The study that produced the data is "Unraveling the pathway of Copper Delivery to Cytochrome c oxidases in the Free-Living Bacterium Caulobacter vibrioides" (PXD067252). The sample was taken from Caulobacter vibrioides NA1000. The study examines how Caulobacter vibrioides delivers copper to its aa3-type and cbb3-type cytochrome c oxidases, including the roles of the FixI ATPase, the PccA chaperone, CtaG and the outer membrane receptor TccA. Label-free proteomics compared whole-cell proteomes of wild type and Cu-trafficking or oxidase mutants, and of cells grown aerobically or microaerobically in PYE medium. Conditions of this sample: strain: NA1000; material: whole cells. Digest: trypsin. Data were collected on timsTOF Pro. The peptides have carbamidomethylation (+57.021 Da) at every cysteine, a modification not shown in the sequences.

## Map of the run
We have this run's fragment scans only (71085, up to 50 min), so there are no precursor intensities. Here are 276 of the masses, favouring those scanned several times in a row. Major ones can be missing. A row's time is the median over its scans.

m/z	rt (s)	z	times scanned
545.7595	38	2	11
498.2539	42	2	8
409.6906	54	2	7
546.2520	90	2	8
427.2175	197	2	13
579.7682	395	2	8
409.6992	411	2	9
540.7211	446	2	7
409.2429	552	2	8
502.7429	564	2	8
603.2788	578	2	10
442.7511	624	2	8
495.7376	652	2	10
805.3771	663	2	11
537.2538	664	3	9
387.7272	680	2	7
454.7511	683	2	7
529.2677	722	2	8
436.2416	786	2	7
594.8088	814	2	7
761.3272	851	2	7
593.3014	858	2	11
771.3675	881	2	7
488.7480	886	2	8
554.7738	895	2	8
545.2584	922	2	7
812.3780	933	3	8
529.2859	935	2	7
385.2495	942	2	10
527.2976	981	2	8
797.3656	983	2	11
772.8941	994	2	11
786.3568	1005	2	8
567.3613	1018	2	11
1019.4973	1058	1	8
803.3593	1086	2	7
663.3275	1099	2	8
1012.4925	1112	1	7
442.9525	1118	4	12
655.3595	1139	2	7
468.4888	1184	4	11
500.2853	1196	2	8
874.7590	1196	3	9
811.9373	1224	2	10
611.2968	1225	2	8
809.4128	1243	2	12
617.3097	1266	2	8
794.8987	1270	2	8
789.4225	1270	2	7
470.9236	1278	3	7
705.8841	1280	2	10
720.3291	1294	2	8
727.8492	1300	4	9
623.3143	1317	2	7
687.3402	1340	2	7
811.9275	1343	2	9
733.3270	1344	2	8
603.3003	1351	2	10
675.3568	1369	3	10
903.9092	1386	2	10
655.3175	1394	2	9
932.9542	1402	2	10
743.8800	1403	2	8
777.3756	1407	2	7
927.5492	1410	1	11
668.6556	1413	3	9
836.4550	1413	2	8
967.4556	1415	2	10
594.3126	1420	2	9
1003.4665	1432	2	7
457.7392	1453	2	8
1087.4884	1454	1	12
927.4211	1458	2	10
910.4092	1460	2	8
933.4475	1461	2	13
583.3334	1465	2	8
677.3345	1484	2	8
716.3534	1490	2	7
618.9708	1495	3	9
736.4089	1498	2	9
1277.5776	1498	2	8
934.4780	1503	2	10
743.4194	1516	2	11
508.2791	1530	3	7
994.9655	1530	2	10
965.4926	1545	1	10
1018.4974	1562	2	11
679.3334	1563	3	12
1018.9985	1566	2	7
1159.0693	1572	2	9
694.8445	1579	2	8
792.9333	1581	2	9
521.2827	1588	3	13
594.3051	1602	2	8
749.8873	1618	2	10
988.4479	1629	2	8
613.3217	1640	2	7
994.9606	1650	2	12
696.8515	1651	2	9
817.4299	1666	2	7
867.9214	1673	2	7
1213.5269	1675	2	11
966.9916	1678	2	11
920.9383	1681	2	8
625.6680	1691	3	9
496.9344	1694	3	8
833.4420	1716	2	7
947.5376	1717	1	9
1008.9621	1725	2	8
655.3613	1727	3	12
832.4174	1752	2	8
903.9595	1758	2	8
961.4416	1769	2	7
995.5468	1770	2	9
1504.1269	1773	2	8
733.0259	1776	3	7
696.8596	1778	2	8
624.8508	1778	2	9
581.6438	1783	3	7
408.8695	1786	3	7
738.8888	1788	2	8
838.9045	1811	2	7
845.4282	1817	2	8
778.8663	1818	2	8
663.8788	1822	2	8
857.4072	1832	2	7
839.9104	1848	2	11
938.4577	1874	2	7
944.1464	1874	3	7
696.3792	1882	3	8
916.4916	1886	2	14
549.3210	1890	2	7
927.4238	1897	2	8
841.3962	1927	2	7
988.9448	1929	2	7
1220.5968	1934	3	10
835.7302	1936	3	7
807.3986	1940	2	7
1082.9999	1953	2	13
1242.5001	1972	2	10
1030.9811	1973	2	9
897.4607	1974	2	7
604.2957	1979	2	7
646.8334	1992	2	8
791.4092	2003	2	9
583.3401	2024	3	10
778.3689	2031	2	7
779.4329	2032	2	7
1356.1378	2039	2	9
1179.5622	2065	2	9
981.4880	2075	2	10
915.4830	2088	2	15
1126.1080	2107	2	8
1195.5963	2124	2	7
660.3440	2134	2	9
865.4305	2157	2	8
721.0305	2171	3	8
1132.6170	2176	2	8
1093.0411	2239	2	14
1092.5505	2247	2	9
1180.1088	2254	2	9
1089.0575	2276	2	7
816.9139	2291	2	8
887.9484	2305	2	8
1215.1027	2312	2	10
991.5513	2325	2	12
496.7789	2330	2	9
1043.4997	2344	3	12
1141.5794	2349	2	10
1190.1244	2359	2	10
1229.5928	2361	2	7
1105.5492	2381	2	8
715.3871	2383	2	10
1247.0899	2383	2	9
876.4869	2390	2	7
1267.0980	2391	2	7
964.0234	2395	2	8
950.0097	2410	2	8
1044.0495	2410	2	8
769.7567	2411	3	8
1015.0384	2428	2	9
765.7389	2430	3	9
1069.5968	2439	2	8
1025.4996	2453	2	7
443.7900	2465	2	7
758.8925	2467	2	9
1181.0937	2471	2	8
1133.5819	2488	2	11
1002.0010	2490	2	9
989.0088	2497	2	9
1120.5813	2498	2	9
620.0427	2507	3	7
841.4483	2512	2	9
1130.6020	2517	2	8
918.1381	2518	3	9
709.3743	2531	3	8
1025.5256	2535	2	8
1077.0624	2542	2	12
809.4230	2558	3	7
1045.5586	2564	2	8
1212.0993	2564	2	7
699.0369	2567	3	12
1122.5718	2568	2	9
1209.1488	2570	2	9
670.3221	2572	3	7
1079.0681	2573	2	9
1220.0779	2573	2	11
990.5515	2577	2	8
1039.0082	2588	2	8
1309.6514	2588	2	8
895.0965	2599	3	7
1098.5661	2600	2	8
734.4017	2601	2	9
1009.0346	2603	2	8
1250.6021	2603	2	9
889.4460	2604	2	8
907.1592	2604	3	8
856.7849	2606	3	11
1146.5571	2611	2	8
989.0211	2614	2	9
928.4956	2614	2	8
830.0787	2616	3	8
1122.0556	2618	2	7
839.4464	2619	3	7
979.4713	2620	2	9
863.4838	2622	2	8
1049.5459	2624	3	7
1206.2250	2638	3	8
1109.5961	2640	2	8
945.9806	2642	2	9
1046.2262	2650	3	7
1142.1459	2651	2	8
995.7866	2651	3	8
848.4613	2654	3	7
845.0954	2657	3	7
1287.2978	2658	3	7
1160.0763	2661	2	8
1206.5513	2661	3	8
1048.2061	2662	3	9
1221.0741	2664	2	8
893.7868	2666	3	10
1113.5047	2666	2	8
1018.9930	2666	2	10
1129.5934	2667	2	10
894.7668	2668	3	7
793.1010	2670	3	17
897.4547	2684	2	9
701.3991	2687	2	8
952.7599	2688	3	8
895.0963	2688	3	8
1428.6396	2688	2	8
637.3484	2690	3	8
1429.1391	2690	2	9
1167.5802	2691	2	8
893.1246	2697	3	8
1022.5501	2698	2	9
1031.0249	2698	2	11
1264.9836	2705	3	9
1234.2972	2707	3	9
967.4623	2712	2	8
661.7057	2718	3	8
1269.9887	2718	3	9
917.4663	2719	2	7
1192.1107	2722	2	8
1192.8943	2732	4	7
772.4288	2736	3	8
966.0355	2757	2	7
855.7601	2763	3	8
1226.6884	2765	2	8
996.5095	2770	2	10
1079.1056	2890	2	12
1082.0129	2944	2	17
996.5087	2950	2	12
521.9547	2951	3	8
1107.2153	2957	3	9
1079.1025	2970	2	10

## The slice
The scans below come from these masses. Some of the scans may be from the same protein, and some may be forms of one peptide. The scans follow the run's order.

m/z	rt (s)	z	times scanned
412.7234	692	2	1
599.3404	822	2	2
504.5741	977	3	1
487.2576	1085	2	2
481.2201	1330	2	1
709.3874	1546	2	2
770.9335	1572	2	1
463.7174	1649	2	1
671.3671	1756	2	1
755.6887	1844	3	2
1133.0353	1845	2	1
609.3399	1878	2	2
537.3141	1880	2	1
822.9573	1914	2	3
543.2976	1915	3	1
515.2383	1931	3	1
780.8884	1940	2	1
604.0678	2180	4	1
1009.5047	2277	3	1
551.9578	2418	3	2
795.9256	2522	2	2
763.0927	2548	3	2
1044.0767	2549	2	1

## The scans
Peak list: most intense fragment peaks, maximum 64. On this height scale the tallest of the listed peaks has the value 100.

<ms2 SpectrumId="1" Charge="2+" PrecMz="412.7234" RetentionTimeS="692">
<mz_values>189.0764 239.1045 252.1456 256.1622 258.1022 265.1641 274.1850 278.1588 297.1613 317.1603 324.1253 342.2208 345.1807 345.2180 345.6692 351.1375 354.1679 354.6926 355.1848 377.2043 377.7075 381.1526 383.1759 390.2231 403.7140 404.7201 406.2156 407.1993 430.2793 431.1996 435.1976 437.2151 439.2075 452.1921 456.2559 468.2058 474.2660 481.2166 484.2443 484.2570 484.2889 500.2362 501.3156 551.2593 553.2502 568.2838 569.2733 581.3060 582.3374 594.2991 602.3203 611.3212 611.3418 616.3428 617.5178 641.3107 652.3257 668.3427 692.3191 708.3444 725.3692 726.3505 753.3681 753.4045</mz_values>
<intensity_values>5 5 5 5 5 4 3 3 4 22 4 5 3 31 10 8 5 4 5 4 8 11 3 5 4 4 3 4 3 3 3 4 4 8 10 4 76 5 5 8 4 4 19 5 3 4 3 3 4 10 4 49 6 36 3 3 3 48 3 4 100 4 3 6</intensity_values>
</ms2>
Peptide call: VGGHEAVR
How sure: secure
Source protein: Periplasmic protein (CCNA_03156, A0A0H3CCI1)
Ion assignments: 274.19 -> y2; 345.22 -> y3; 474.27 -> y4; 611.32 -> y5; 668.34 -> y6; 725.37 -> y7; 551.26 -> b6; 456.26 -> y4-H2O; 594.30 -> y5-NH3; 297.16 -> y5-H2O++; 708.34 -> y7-NH3; 403.71 -> parent-H2O++; 324.13 -> int(GHE)

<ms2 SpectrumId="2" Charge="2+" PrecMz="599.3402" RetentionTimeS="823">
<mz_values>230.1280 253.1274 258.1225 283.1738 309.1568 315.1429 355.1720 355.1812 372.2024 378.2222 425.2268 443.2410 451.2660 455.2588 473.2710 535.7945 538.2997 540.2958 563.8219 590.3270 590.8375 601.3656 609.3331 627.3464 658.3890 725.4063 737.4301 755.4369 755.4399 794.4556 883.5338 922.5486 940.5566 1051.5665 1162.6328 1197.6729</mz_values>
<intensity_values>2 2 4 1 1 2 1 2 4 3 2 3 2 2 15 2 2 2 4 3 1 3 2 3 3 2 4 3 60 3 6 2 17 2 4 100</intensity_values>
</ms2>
Peptide call: AWGKPGKPASAK
How sure: secure
Source protein: Periplasmic protein (CCNA_03156, A0A0H3CCI1)
Ion assignments: 473.27 -> y5; 601.37 -> y6; 658.39 -> y7; 755.44 -> y8; 378.22 -> y8++; 883.53 -> y9; 940.56 -> y10; 563.82 -> y11++; 258.12 -> b2; 315.14 -> b3; 443.24 -> b4; 540.30 -> b5; 725.41 -> b7; 1051.57 -> b11; 455.26 -> y5-H2O; 737.43 -> y8-H2O; 922.55 -> y10-H2O; 425.23 -> b4-H2O; 230.13 -> a2; 590.33 -> parent-H2O++; 1197.67 -> parent; 283.17 -> int(GKP); 372.20 -> int(WGK); 451.27 -> int(PGKPA); 538.30 -> int(PGKPAS)

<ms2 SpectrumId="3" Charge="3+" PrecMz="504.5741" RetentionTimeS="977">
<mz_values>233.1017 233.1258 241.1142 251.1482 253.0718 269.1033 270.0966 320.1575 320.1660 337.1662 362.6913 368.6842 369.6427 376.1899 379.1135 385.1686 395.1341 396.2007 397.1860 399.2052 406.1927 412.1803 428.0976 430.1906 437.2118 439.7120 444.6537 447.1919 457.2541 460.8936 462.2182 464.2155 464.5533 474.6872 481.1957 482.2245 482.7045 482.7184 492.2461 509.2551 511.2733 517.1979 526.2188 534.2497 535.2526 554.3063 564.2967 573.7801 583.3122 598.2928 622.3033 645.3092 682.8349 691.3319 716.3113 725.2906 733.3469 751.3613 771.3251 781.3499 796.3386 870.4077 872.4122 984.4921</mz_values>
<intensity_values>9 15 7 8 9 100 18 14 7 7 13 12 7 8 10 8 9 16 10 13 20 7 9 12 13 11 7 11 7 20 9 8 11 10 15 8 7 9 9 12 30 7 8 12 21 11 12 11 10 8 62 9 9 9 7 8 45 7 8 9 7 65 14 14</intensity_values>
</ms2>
Peptide call: MHPYLHAQSQGDK
How sure: secure
Source protein: Long-chain-fatty-acid--CoA ligase (CCNA_00993, A0A0H3C678)
Ion assignments: 534.25 -> y5; 733.35 -> y7; 870.41 -> y8; 492.25 -> y9++; 573.78 -> y10++; 622.30 -> y11++; 460.89 -> y12+++; 269.10 -> b2; 430.19 -> y4-NH3; 716.31 -> y7-NH3; 241.11 -> a2

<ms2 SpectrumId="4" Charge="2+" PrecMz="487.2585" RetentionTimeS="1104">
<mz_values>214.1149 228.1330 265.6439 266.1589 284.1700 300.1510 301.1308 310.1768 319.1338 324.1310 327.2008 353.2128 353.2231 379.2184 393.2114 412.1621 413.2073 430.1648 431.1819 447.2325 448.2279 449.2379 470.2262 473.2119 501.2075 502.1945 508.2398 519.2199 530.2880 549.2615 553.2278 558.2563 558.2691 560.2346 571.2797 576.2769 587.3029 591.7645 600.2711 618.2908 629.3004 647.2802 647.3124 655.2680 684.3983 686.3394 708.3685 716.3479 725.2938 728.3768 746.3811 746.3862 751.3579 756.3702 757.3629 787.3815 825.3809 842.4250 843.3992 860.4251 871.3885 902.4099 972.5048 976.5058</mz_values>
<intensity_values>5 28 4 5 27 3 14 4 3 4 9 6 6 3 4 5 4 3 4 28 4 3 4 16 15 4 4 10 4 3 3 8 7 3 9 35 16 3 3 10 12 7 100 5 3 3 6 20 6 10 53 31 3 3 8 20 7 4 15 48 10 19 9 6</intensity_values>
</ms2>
Peptide call: LNVAEYHK
How sure: secure
Source protein: Periplasmic protein (CCNA_03156, A0A0H3CCI1)
Ion assignments: 284.17 -> y2; 447.23 -> y3; 576.28 -> y4; 647.31 -> y5; 746.38 -> y6; 860.43 -> y7; 228.13 -> b2; 327.20 -> b3; 266.16 -> y2-H2O; 558.27 -> y4-H2O; 629.30 -> y5-H2O; 843.40 -> y7-NH3; 310.18 -> b3-NH3; 301.13 -> int(YH); 501.21 -> int(AEYH)

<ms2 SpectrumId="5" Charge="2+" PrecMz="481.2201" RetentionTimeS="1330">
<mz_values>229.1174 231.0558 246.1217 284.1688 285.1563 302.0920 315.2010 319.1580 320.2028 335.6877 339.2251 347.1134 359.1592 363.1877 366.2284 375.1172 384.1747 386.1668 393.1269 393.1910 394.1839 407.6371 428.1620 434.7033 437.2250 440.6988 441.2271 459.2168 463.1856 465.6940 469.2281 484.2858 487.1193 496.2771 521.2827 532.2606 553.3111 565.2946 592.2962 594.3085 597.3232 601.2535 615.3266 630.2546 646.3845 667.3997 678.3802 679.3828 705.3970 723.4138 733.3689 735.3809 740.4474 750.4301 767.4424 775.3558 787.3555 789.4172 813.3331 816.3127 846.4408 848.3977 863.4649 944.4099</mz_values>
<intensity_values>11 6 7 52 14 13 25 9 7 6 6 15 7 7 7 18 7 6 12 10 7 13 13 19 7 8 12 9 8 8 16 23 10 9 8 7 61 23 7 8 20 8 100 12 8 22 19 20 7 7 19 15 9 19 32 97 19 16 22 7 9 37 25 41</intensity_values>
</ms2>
Peptide call: WCMTVHK
How sure: secure
Source protein: Long-chain-fatty-acid--CoA ligase (CCNA_00993, A0A0H3C678)
Ion assignments: 284.17 -> y2; 484.29 -> y4; 615.33 -> y5; 775.36 -> y6; 347.11 -> b2; 393.13 -> int(CMT)
Further peaks fit a co-eluting peptide: VGQISYPAK, charge 2, m/z 481.77; its peaks: 285.16 -> b3; 315.20 -> y3; 565.29 -> y5; 678.38 -> y6

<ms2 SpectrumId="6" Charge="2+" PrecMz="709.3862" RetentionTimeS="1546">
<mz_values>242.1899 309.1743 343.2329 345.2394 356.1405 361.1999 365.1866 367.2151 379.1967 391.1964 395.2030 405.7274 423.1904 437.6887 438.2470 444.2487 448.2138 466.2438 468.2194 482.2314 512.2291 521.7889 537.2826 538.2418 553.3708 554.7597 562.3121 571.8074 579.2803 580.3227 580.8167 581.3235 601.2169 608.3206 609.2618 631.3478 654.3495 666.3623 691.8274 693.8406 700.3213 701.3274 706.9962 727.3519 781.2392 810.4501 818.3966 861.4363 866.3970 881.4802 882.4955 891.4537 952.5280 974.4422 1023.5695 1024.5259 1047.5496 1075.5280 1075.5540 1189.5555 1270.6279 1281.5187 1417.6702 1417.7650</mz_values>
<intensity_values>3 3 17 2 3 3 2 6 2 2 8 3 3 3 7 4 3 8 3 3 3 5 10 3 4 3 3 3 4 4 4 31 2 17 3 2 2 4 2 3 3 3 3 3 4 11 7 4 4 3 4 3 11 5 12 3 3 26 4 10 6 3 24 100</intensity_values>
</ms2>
Peptide call: SAVHAAAPCPIPVK
How sure: secure
Source protein: Long-chain-fatty-acid--CoA ligase (CCNA_00993, A0A0H3C678)
Ion assignments: 343.23 -> y3; 553.37 -> y5; 810.45 -> y7; 405.73 -> y7++; 881.48 -> y8; 952.53 -> y9; 1023.57 -> y10; 580.82 -> y11++; 395.20 -> b4; 466.24 -> b5; 537.28 -> b6; 608.32 -> b7; 1075.53 -> b11; 438.25 -> a5; 580.32 -> a7; 1417.77 -> parent

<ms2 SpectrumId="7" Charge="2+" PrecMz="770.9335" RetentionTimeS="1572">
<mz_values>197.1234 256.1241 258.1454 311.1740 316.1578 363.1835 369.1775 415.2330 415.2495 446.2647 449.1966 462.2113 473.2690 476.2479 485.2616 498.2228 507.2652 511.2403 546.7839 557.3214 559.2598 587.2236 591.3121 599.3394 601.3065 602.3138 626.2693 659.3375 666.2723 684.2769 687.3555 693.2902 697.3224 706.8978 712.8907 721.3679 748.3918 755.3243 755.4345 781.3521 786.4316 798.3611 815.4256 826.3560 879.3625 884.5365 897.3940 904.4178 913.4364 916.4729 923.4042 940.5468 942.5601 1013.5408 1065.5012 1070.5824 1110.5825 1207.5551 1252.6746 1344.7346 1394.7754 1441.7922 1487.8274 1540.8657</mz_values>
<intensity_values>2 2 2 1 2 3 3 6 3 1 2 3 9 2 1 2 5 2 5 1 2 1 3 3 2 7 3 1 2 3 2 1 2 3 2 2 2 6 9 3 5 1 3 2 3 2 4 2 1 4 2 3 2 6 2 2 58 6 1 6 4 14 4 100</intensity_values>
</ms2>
Compared with scan 2, the neutral mass is about 343.19 Da heavier. Shared peaks include scan 2's y5, y8 and y10. Moved by the same mass: that scan's b2 to 601.31 (b5 here), b4 to 786.43 (b7 here), b11 to 1394.78 (b14 here).
Peptide call: VPFAWGKPGKPASAK
How sure: secure
Source protein: Periplasmic protein (CCNA_03156, A0A0H3CCI1)
Ion assignments: 473.27 -> y5; 755.43 -> y8; 940.55 -> y10; 599.34 -> y12++; 1344.73 -> y13; 1441.79 -> y14; 415.23 -> b4; 601.31 -> b5; 786.43 -> b7; 1394.78 -> b14; 712.89 -> y14-NH3++; 1540.87 -> parent

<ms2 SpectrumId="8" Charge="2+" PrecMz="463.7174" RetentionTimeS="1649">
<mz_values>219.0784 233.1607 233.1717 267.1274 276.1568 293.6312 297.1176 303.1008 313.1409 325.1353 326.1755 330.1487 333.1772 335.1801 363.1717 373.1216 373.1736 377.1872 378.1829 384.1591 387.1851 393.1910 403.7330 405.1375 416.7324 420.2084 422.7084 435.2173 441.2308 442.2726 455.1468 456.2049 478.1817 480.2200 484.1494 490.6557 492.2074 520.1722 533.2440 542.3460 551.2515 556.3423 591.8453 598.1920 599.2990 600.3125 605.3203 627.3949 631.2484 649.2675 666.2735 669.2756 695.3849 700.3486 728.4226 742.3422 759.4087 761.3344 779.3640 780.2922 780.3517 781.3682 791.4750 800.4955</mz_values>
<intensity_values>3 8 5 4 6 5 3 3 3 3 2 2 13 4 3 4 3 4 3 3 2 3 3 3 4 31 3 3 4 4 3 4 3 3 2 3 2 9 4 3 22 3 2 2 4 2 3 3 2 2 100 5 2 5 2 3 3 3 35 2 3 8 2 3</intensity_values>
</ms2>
Peptide call: FLDMSGEK
How sure: secure
Source protein: Cysteine--tRNA ligase (cysS, B8GZS3)
Ion assignments: 276.16 -> y2; 333.18 -> y3; 420.21 -> y4; 551.25 -> y5; 666.27 -> y6; 779.36 -> y7; 533.24 -> y5-H2O; 267.13 -> y5-H2O++; 233.16 -> a2; 219.08 -> int(MS)

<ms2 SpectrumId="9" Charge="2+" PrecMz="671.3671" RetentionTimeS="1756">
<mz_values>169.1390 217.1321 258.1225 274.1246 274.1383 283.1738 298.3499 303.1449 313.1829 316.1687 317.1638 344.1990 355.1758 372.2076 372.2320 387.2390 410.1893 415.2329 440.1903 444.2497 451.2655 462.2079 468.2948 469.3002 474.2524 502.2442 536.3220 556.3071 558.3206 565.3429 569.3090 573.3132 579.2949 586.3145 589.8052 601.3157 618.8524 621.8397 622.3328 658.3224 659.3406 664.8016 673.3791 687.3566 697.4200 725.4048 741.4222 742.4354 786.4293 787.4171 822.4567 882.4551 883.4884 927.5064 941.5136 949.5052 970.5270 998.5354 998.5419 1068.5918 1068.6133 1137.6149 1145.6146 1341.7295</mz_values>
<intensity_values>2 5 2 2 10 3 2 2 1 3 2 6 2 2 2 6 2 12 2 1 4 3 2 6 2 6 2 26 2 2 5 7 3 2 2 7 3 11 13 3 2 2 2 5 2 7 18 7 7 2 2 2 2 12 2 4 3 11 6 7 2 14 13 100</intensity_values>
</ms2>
Compared with scan 7, the neutral mass is about 199.13 Da lighter. The peaks in common include scan 7's b4, b5 and b7. Shifted by that mass: that scan's y5 to 274.14 (y3 here), y8 to 556.31 (y6 here), y10 to 741.42 (y8 here), y13 to 1145.61 (y11 here).
Peptide call: VPFAWGKPGKPAS
How sure: secure
Source protein: Periplasmic protein (CCNA_03156, A0A0H3CCI1)
Ion assignments: 274.14 -> y3; 556.31 -> y6; 741.42 -> y8; 927.51 -> y9; 998.54 -> y10; 1145.61 -> y11; 573.31 -> y11++; 621.84 -> y12++; 344.20 -> b3; 415.23 -> b4; 601.32 -> b5; 658.32 -> b6; 786.43 -> b7; 883.49 -> b8; 1068.59 -> b10; 618.85 -> b12++; 387.24 -> a4; 1341.73 -> parent; 316.17 -> int(PFA); 451.27 -> int(PGKPA); 502.24 -> int(PFAW)

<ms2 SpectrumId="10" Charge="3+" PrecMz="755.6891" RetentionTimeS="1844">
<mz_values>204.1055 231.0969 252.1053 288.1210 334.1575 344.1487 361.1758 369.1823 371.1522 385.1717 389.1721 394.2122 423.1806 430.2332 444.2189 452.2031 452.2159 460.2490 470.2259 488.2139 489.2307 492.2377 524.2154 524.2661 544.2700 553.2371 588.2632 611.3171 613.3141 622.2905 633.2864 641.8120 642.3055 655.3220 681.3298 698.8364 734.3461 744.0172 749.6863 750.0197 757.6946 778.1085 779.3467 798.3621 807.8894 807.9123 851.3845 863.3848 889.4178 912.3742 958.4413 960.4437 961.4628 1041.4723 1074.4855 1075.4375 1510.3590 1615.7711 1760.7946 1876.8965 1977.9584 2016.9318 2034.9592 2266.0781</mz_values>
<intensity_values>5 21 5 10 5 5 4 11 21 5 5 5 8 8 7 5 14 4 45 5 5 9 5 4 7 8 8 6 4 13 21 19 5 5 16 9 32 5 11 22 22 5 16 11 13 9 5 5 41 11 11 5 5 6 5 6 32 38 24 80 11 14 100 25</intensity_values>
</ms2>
Peptide call: TEGTVYFANGPAVNYHNAPDK
How sure: secure
Source protein: Long-chain-fatty-acid--CoA ligase (CCNA_00993, A0A0H3C678)
Ion assignments: 430.23 -> y4; 544.27 -> y5; 681.33 -> y6; 958.44 -> y8; 641.81 -> y12++; 698.84 -> y13++; 734.35 -> y14++; 807.89 -> y15++; 889.42 -> y16++; 1876.90 -> y17; 1977.96 -> y18; 2034.96 -> y19; 231.10 -> b2; 288.12 -> b3; 389.17 -> b4; 798.36 -> b7; 1760.79 -> y16-NH3; 2016.93 -> y19-H2O; 371.15 -> b4-H2O; 470.23 -> b5-H2O; 633.29 -> b6-H2O; 851.38 -> b8-H2O; 749.69 -> parent-H2O+++; 750.02 -> parent-NH3+++

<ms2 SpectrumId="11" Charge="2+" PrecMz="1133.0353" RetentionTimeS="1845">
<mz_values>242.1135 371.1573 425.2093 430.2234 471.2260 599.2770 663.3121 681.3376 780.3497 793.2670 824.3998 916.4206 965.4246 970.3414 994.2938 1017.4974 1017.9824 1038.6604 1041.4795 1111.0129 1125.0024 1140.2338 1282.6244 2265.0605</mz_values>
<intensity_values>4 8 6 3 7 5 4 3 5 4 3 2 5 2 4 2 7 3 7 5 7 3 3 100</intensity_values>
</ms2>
Peptide call: TEGTVYFANGPAVNYHNAPDK
How sure: uncertain
Source protein: Long-chain-fatty-acid--CoA ligase (CCNA_00993, A0A0H3C678), if the peptide is right
Ion assignments: 430.22 -> y4; 681.34 -> y6; 1282.62 -> y12; 1017.98 -> y19++; 663.31 -> y6-H2O; 371.16 -> b4-H2O; 780.35 -> b7-H2O; 965.42 -> b9-H2O; 2265.06 -> parent

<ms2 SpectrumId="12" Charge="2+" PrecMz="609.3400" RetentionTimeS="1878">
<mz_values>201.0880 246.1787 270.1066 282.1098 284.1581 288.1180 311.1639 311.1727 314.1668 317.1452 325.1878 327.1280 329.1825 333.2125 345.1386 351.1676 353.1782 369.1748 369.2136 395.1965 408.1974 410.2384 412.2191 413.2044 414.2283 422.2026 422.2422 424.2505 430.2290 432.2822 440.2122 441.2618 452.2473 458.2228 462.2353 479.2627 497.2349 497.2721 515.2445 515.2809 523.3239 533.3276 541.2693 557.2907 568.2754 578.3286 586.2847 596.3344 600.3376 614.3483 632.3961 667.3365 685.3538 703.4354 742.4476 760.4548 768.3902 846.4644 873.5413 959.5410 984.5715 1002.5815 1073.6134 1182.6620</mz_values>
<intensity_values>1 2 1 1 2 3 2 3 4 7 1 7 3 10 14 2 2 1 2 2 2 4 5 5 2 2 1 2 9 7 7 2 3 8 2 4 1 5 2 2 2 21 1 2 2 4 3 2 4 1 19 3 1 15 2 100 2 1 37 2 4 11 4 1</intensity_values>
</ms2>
Peptide call: GSAELGAVTVSVK
How sure: secure
Source protein: Periplasmic protein (CCNA_03156, A0A0H3CCI1)
Ion assignments: 246.18 -> y2; 333.21 -> y3; 432.28 -> y4; 533.33 -> y5; 632.40 -> y6; 703.44 -> y7; 760.45 -> y8; 873.54 -> y9; 1002.58 -> y10; 1073.61 -> y11; 345.14 -> b4; 458.22 -> b5; 515.24 -> b6; 586.28 -> b7; 685.35 -> b8; 742.45 -> y8-H2O; 984.57 -> y10-H2O; 327.13 -> b4-H2O; 440.21 -> b5-H2O; 497.23 -> b6-H2O; 568.28 -> b7-H2O; 667.34 -> b8-H2O; 768.39 -> b9-H2O; 317.15 -> a4; 430.23 -> a5; 600.34 -> parent-H2O++; 201.09 -> int(AE); 270.11 -> int(SAE-H2O); 288.12 -> int(SAE); 329.18 -> int(GAVT)

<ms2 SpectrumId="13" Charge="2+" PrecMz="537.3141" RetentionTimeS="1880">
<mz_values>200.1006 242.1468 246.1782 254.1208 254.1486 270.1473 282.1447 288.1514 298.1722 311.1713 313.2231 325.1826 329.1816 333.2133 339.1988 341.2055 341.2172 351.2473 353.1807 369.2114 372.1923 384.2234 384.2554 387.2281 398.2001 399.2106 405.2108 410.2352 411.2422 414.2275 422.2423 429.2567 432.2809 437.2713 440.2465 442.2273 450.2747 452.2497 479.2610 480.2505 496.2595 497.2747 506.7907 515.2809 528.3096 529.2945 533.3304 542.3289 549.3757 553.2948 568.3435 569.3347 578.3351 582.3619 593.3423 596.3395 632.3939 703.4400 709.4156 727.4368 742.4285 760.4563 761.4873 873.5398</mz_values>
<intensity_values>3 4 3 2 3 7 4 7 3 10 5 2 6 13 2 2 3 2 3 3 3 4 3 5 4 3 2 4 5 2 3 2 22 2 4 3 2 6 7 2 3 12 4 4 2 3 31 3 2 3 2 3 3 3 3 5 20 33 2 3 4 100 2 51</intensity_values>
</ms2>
Relative to scan 12, this peptide measures about 144.05 Da lighter. Shared peaks include scan 12's y2, y3, y4, y5, y6, y7, y8 and y9. Moved by the same mass: that scan's b7 to 442.23 (b5 here).
Peptide call: AELGAVTVSVK
How sure: secure
Source protein: Periplasmic protein (CCNA_03156, A0A0H3CCI1)
Ion assignments: 246.18 -> y2; 333.21 -> y3; 432.28 -> y4; 533.33 -> y5; 632.39 -> y6; 703.44 -> y7; 760.46 -> y8; 873.54 -> y9; 437.27 -> y9++; 442.23 -> b5; 353.18 -> b4-H2O; 528.31 -> parent-H2O++; 329.18 -> int(GAVT); 341.22 -> int(LGAV)

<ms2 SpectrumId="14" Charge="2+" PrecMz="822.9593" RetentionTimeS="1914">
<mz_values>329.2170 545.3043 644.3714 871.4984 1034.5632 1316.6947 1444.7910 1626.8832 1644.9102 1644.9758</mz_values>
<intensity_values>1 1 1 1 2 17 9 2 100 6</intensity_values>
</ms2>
Peptide call: SLKPGQYNLVVEAAR
How sure: probable
Source protein: Periplasmic protein (CCNA_03156, A0A0H3CCI1)
Ion assignments: 545.30 -> y5; 644.37 -> y6; 871.50 -> y8; 1034.56 -> y9; 1316.69 -> y12; 1444.79 -> y13; 329.22 -> b3; 1644.91 -> parent

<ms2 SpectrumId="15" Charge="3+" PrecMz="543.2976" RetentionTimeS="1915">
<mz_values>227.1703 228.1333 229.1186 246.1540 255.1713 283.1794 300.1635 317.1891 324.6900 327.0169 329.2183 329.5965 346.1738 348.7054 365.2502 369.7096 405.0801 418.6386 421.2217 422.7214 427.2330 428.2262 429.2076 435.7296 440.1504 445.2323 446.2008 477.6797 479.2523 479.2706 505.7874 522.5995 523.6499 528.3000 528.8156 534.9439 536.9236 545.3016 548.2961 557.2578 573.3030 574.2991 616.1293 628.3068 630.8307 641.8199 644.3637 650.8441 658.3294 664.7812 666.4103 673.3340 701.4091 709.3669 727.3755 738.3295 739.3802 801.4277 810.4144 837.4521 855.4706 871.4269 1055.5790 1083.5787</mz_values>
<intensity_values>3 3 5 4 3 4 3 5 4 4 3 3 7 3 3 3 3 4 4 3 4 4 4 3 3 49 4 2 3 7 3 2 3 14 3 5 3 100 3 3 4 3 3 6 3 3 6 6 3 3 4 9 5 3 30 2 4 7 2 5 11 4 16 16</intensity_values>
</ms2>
Peptide call: SLKPGQYN(-nh3)LVVEAAR
How sure: uncertain
Competing matches: SLKPGQ(-nh3)YNLVVEAAR - outside chance
Source protein: Periplasmic protein (CCNA_03156, A0A0H3CCI1), if the peptide is right
Ion assignments for the leading candidate: 246.15 -> y2; 317.19 -> y3; 545.30 -> y5; 644.36 -> y6; 573.30 -> y10++; 329.22 -> b3; 871.43 -> b8; 1083.58 -> b10; 727.38 -> b14++; 300.16 -> y3-NH3; 428.23 -> y4-H2O; 429.21 -> y4-NH3; 837.45 -> y8-NH3; 641.82 -> y12-NH3++; 1055.58 -> a10; 229.12 -> int(VE); 446.20 -> int(PGQY)

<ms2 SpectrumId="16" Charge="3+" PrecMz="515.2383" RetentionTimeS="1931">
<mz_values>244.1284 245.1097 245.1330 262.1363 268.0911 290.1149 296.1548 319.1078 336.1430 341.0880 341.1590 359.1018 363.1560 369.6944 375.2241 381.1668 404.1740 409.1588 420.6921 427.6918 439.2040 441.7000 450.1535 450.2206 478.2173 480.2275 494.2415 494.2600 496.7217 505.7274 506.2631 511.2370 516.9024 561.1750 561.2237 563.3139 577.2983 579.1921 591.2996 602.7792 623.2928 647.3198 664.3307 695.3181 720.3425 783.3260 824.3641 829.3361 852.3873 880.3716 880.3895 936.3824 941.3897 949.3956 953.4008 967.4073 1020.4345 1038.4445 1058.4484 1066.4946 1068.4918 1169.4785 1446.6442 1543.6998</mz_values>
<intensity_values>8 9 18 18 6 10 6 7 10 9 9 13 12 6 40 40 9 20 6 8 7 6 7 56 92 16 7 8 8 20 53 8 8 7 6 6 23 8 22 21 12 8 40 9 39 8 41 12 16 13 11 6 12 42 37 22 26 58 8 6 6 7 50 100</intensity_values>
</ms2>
Peptide call: PGWHIECSAMIDK
How sure: secure
Source protein: Cysteine--tRNA ligase (cysS, B8GZS3)
Ion assignments: 262.14 -> y2; 375.22 -> y3; 506.26 -> y4; 577.30 -> y5; 664.33 -> y6; 824.36 -> y7; 953.40 -> y8; 1066.49 -> y9; 695.32 -> y11++; 1446.64 -> y12; 341.16 -> b3; 478.22 -> b4; 591.30 -> b5; 296.15 -> b5++; 720.34 -> b6; 880.37 -> b7; 967.41 -> b8; 1038.44 -> b9; 1169.48 -> b10; 244.13 -> y2-H2O; 245.11 -> y2-NH3; 404.17 -> y7-NH3++; 936.38 -> y8-NH3; 949.40 -> b8-H2O; 1020.43 -> b9-H2O; 450.22 -> a4; 1543.70 -> parent; 245.13 -> int(MI); 290.11 -> int(SAM); 319.11 -> int(CSA); 381.17 -> int(GWH)

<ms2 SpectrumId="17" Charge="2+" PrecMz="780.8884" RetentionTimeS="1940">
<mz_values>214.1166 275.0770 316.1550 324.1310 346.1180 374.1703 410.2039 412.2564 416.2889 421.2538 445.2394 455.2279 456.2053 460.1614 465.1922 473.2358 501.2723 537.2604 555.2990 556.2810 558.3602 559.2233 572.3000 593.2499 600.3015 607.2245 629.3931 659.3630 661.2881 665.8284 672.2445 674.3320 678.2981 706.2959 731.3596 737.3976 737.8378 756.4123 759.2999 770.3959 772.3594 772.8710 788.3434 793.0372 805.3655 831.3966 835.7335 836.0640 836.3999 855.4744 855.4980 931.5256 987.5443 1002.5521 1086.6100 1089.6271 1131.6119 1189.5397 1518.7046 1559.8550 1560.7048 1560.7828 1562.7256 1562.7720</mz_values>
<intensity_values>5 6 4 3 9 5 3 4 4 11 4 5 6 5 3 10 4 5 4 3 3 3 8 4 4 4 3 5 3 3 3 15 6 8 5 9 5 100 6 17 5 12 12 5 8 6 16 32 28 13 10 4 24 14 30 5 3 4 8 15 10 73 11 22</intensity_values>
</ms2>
Peptide call: VNCGQFVPTHFVR
How sure: secure
Source protein: Long-chain-fatty-acid--CoA ligase (CCNA_00993, A0A0H3C678)
Ion assignments: 421.25 -> y3; 659.36 -> y5; 756.41 -> y6; 855.47 -> y7; 1002.55 -> y8; 674.33 -> y11++; 731.36 -> y12++; 214.12 -> b2; 559.22 -> b5; 706.30 -> b6; 805.37 -> b7; 665.83 -> y11-NH3++; 788.34 -> b7-NH3; 678.30 -> a6; 346.12 -> int(CGQ); 445.24 -> int(FVPT); 460.16 -> int(NCGQ)

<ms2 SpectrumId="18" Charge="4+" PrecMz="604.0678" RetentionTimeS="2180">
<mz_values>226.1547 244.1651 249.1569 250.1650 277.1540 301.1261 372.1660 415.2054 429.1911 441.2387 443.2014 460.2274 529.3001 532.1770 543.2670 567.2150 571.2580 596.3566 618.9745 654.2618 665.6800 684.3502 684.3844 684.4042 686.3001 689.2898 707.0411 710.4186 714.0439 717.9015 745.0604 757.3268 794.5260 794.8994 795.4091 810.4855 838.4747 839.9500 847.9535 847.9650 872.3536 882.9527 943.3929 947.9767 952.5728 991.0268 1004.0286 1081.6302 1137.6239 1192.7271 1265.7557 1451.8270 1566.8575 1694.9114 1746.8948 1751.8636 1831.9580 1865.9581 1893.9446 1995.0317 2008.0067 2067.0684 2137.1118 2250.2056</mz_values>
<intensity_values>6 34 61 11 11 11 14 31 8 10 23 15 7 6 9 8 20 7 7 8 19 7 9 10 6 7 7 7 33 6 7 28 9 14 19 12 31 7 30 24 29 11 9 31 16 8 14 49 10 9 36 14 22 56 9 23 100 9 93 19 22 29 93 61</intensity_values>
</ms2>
Peptide call: YLAAYHQDADALGALRPTLEPK
How sure: secure
Source protein: Cysteine--tRNA ligase (cysS, B8GZS3)
Ion assignments: 244.17 -> y2; 684.38 -> y6; 1081.63 -> y10; 1265.76 -> y12; 1451.83 -> y14; 1566.86 -> y15; 1694.91 -> y16; 847.95 -> y16++; 1831.96 -> y17; 1995.03 -> y18; 665.68 -> y18+++; 2137.11 -> y20; 2250.21 -> y21; 277.15 -> b2; 226.15 -> y2-H2O; 717.90 -> y14-NH3++; 415.21 -> b7-H2O++; 249.16 -> a2; 372.17 -> int(AYH); 443.20 -> int(AAYH)

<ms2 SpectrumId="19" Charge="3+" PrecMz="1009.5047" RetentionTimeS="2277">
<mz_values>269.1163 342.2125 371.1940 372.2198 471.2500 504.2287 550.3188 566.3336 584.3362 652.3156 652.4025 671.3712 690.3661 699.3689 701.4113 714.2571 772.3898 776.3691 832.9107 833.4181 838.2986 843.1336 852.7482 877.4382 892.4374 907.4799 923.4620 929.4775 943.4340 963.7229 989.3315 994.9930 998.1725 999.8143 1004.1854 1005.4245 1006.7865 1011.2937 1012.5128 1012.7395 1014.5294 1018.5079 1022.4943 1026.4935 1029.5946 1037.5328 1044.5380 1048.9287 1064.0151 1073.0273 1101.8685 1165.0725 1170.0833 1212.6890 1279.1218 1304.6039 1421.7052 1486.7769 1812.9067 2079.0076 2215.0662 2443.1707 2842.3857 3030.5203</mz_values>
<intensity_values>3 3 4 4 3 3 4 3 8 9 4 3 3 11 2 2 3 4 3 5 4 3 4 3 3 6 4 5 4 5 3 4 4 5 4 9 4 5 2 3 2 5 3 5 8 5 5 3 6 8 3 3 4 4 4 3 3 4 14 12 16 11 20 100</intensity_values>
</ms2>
Peptide call: ALGQTIDIHAGGIDLTFPHHENEVAQSR
How sure: probable
Source protein: Cysteine--tRNA ligase (cysS, B8GZS3)
Ion assignments: 652.32 -> y11++; 776.37 -> y13++; 832.91 -> y14++; 2215.07 -> y20; 2443.17 -> y22; 2842.39 -> y26; 1421.71 -> y26++; 471.25 -> b5; 584.34 -> b6; 699.37 -> b7; 994.99 -> y18-H2O++; 566.33 -> b6-H2O; 671.37 -> a7; 833.42 -> y14++ isotope

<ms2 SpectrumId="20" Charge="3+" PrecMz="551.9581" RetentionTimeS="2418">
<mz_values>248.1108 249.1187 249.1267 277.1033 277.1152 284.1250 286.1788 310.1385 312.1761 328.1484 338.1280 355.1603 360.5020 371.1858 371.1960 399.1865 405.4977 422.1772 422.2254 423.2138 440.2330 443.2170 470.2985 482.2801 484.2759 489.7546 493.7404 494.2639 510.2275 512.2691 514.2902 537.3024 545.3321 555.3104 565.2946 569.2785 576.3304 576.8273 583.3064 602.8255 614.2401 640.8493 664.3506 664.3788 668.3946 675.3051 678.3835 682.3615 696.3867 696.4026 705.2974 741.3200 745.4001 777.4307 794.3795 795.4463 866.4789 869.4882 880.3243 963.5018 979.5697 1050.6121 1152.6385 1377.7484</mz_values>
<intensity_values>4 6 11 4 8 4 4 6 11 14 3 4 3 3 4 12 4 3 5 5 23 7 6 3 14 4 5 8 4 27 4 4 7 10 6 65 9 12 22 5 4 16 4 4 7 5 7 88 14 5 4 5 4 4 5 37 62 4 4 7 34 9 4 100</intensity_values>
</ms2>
Peptide call: FEPETALALIEQHR
How sure: secure
Source protein: Long-chain-fatty-acid--CoA ligase (CCNA_00993, A0A0H3C678)
Ion assignments: 312.18 -> y2; 440.23 -> y3; 569.28 -> y4; 682.36 -> y5; 795.45 -> y6; 866.48 -> y7; 979.57 -> y8; 1050.61 -> y9; 576.33 -> y10++; 640.85 -> y11++; 1377.75 -> y12; 277.12 -> b2; 675.31 -> b6; 422.23 -> y3-H2O; 423.21 -> y3-NH3; 664.35 -> y5-H2O; 777.43 -> y6-H2O; 249.13 -> a2; 310.14 -> int(PET-H2O); 328.15 -> int(PET); 399.19 -> int(PETA); 484.28 -> int(LIEQ); 512.27 -> int(PETAL); 583.31 -> int(PETALA); 576.83 -> y10++ isotope

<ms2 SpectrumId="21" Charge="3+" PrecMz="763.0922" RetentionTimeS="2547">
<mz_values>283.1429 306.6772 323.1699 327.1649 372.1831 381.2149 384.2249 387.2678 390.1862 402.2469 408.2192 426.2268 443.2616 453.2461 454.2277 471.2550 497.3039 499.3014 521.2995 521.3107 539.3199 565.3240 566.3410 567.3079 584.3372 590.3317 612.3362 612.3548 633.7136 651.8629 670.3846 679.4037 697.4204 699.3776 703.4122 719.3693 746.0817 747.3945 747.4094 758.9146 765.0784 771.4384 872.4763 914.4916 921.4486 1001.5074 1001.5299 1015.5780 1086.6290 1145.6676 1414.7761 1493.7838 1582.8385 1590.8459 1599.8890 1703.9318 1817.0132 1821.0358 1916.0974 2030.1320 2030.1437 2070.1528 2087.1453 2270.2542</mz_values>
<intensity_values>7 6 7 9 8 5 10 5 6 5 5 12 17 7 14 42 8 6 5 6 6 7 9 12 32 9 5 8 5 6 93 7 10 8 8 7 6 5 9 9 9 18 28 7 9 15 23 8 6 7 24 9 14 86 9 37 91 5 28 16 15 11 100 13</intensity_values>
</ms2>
Peptide call: SLGNVIIPHELLETTPGEVIR
How sure: secure
Source protein: Cysteine--tRNA ligase (cysS, B8GZS3)
Ion assignments: 387.27 -> y3; 670.38 -> y6; 771.44 -> y7; 872.48 -> y8; 1001.53 -> y9; 1493.78 -> y13; 747.39 -> y13++; 1590.85 -> y14; 1703.93 -> y15; 1817.01 -> y16; 1916.10 -> y17; 2030.13 -> y18; 1015.58 -> y18++; 2087.15 -> y19; 372.18 -> b4; 471.26 -> b5; 584.34 -> b6; 697.42 -> b7; 758.91 -> b14++; 2070.15 -> y19-NH3; 453.25 -> b5-H2O; 454.23 -> b5-NH3; 567.31 -> b6-NH3; 679.40 -> b7-H2O; 914.49 -> b9-NH3; 1599.89 -> b15-H2O; 443.26 -> a5; 384.22 -> int(LGNV); 590.33 -> int(PHELL); 719.37 -> int(PHELLE)

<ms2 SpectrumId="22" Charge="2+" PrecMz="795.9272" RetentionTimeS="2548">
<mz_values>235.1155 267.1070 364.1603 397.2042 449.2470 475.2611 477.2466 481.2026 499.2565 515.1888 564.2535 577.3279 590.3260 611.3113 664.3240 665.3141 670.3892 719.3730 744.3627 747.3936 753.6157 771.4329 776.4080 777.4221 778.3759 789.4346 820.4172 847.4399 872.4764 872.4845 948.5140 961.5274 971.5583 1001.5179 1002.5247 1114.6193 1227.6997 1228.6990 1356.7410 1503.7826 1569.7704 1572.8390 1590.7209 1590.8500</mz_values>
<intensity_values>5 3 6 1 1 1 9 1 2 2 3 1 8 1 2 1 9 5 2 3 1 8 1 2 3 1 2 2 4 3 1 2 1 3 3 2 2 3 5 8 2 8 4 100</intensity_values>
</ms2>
Against scan 21, this peptide measures about 696.41 Da lighter. The peaks in common include scan 21's y6, y7, y8, y9 and y13++.
Peptide call: PHELLETTPGEVIR
How sure: secure
Source protein: Cysteine--tRNA ligase (cysS, B8GZS3)
Ion assignments: 670.39 -> y6; 771.43 -> y7; 872.48 -> y8; 1001.52 -> y9; 1114.62 -> y10; 1227.70 -> y11; 1356.74 -> y12; 747.39 -> y13++; 235.12 -> b2; 364.16 -> b3; 477.25 -> b4; 590.33 -> b5; 719.37 -> b6; 820.42 -> b7; 449.25 -> a4; 1590.85 -> parent; 1002.52 -> y9 isotope

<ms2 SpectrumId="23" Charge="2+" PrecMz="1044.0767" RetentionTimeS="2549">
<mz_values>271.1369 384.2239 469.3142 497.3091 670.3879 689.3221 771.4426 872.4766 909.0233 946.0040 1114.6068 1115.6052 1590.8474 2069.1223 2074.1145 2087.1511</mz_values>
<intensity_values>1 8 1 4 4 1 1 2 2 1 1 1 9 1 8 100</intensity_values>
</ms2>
Compared with scan 21, the neutral mass is about 200.12 Da lighter. Recurring here: scan 21's y6, y7, y8 and y14. Moved by the same mass: that scan's b5 to 271.14 (b3 here), b6 to 384.22 (b4 here), b7 to 497.31 (b5 here).
Peptide call: GNVIIPHELLETTPGEVIR
How sure: probable
Source protein: Cysteine--tRNA ligase (cysS, B8GZS3)
Ion assignments: 670.39 -> y6; 771.44 -> y7; 872.48 -> y8; 1114.61 -> y10; 1590.85 -> y14; 909.02 -> y16++; 271.14 -> b3; 384.22 -> b4; 497.31 -> b5; 469.31 -> a5; 2087.15 -> parent; 1115.61 -> y10 isotope

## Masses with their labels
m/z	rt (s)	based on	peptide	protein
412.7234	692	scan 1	VGGHEAVR	Periplasmic protein (A0A0H3CCI1)
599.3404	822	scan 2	AWGKPGKPASAK	Periplasmic protein (A0A0H3CCI1)
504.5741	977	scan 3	MHPYLHAQSQGDK	Long-chain-fatty-acid--CoA ligase (A0A0H3C678)
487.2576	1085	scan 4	LNVAEYHK	Periplasmic protein (A0A0H3CCI1)
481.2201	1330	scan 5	WCMTVHK	Long-chain-fatty-acid--CoA ligase (A0A0H3C678)
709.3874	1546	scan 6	SAVHAAAPCPIPVK	Long-chain-fatty-acid--CoA ligase (A0A0H3C678)
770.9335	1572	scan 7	VPFAWGKPGKPASAK	Periplasmic protein (A0A0H3CCI1)
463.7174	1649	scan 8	FLDMSGEK	cysS
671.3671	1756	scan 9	VPFAWGKPGKPAS	Periplasmic protein (A0A0H3CCI1)
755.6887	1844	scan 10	TEGTVYFANGPAVNYHNAPDK	Long-chain-fatty-acid--CoA ligase (A0A0H3C678)
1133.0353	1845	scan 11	TEGTVYFANGPAVNYHNAPDK (uncertain)	Long-chain-fatty-acid--CoA ligase (A0A0H3C678), if the peptide is right
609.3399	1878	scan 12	GSAELGAVTVSVK	Periplasmic protein (A0A0H3CCI1)
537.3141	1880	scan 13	AELGAVTVSVK	Periplasmic protein (A0A0H3CCI1)
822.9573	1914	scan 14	SLKPGQYNLVVEAAR	Periplasmic protein (A0A0H3CCI1)
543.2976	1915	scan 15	SLKPGQYN(-nh3)LVVEAAR (only a guess)	Periplasmic protein (A0A0H3CCI1), if the peptide is right
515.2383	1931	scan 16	PGWHIECSAMIDK	cysS
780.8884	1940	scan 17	VNCGQFVPTHFVR	Long-chain-fatty-acid--CoA ligase (A0A0H3C678)
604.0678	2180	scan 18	YLAAYHQDADALGALRPTLEPK	cysS
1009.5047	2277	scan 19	ALGQTIDIHAGGIDLTFPHHENEVAQSR	cysS
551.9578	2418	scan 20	FEPETALALIEQHR	Long-chain-fatty-acid--CoA ligase (A0A0H3C678)
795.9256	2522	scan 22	PHELLETTPGEVIR	cysS
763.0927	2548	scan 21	SLGNVIIPHELLETTPGEVIR	cysS
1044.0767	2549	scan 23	GNVIIPHELLETTPGEVIR	cysS

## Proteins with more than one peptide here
- Scans 1, 2, 4, 7, 9, 12, 13 and 14: 8 peptides of Periplasmic protein (CCNA_03156, A0A0H3CCI1). These scans cover residues 33-40, 120-134 and 136-171 of its 171 residues. Scan 15 may belong here too.
- Scans 3, 5, 6, 10, 17 and 20: 6 peptides of Long-chain-fatty-acid--CoA ligase (CCNA_00993, A0A0H3C678). These scans cover residues 1-13, 214-220, 231-257, 276-289 and 349-369 of its 512 residues. Scan 11 may belong here too.
- Scans 8, 16, 18, 19, 21, 22 and 23: 7 peptides of Cysteine--tRNA ligase (cysS, B8GZS3). These scans cover residues 95-116, 205-245, 262-269 and 273-293 of its 463 residues.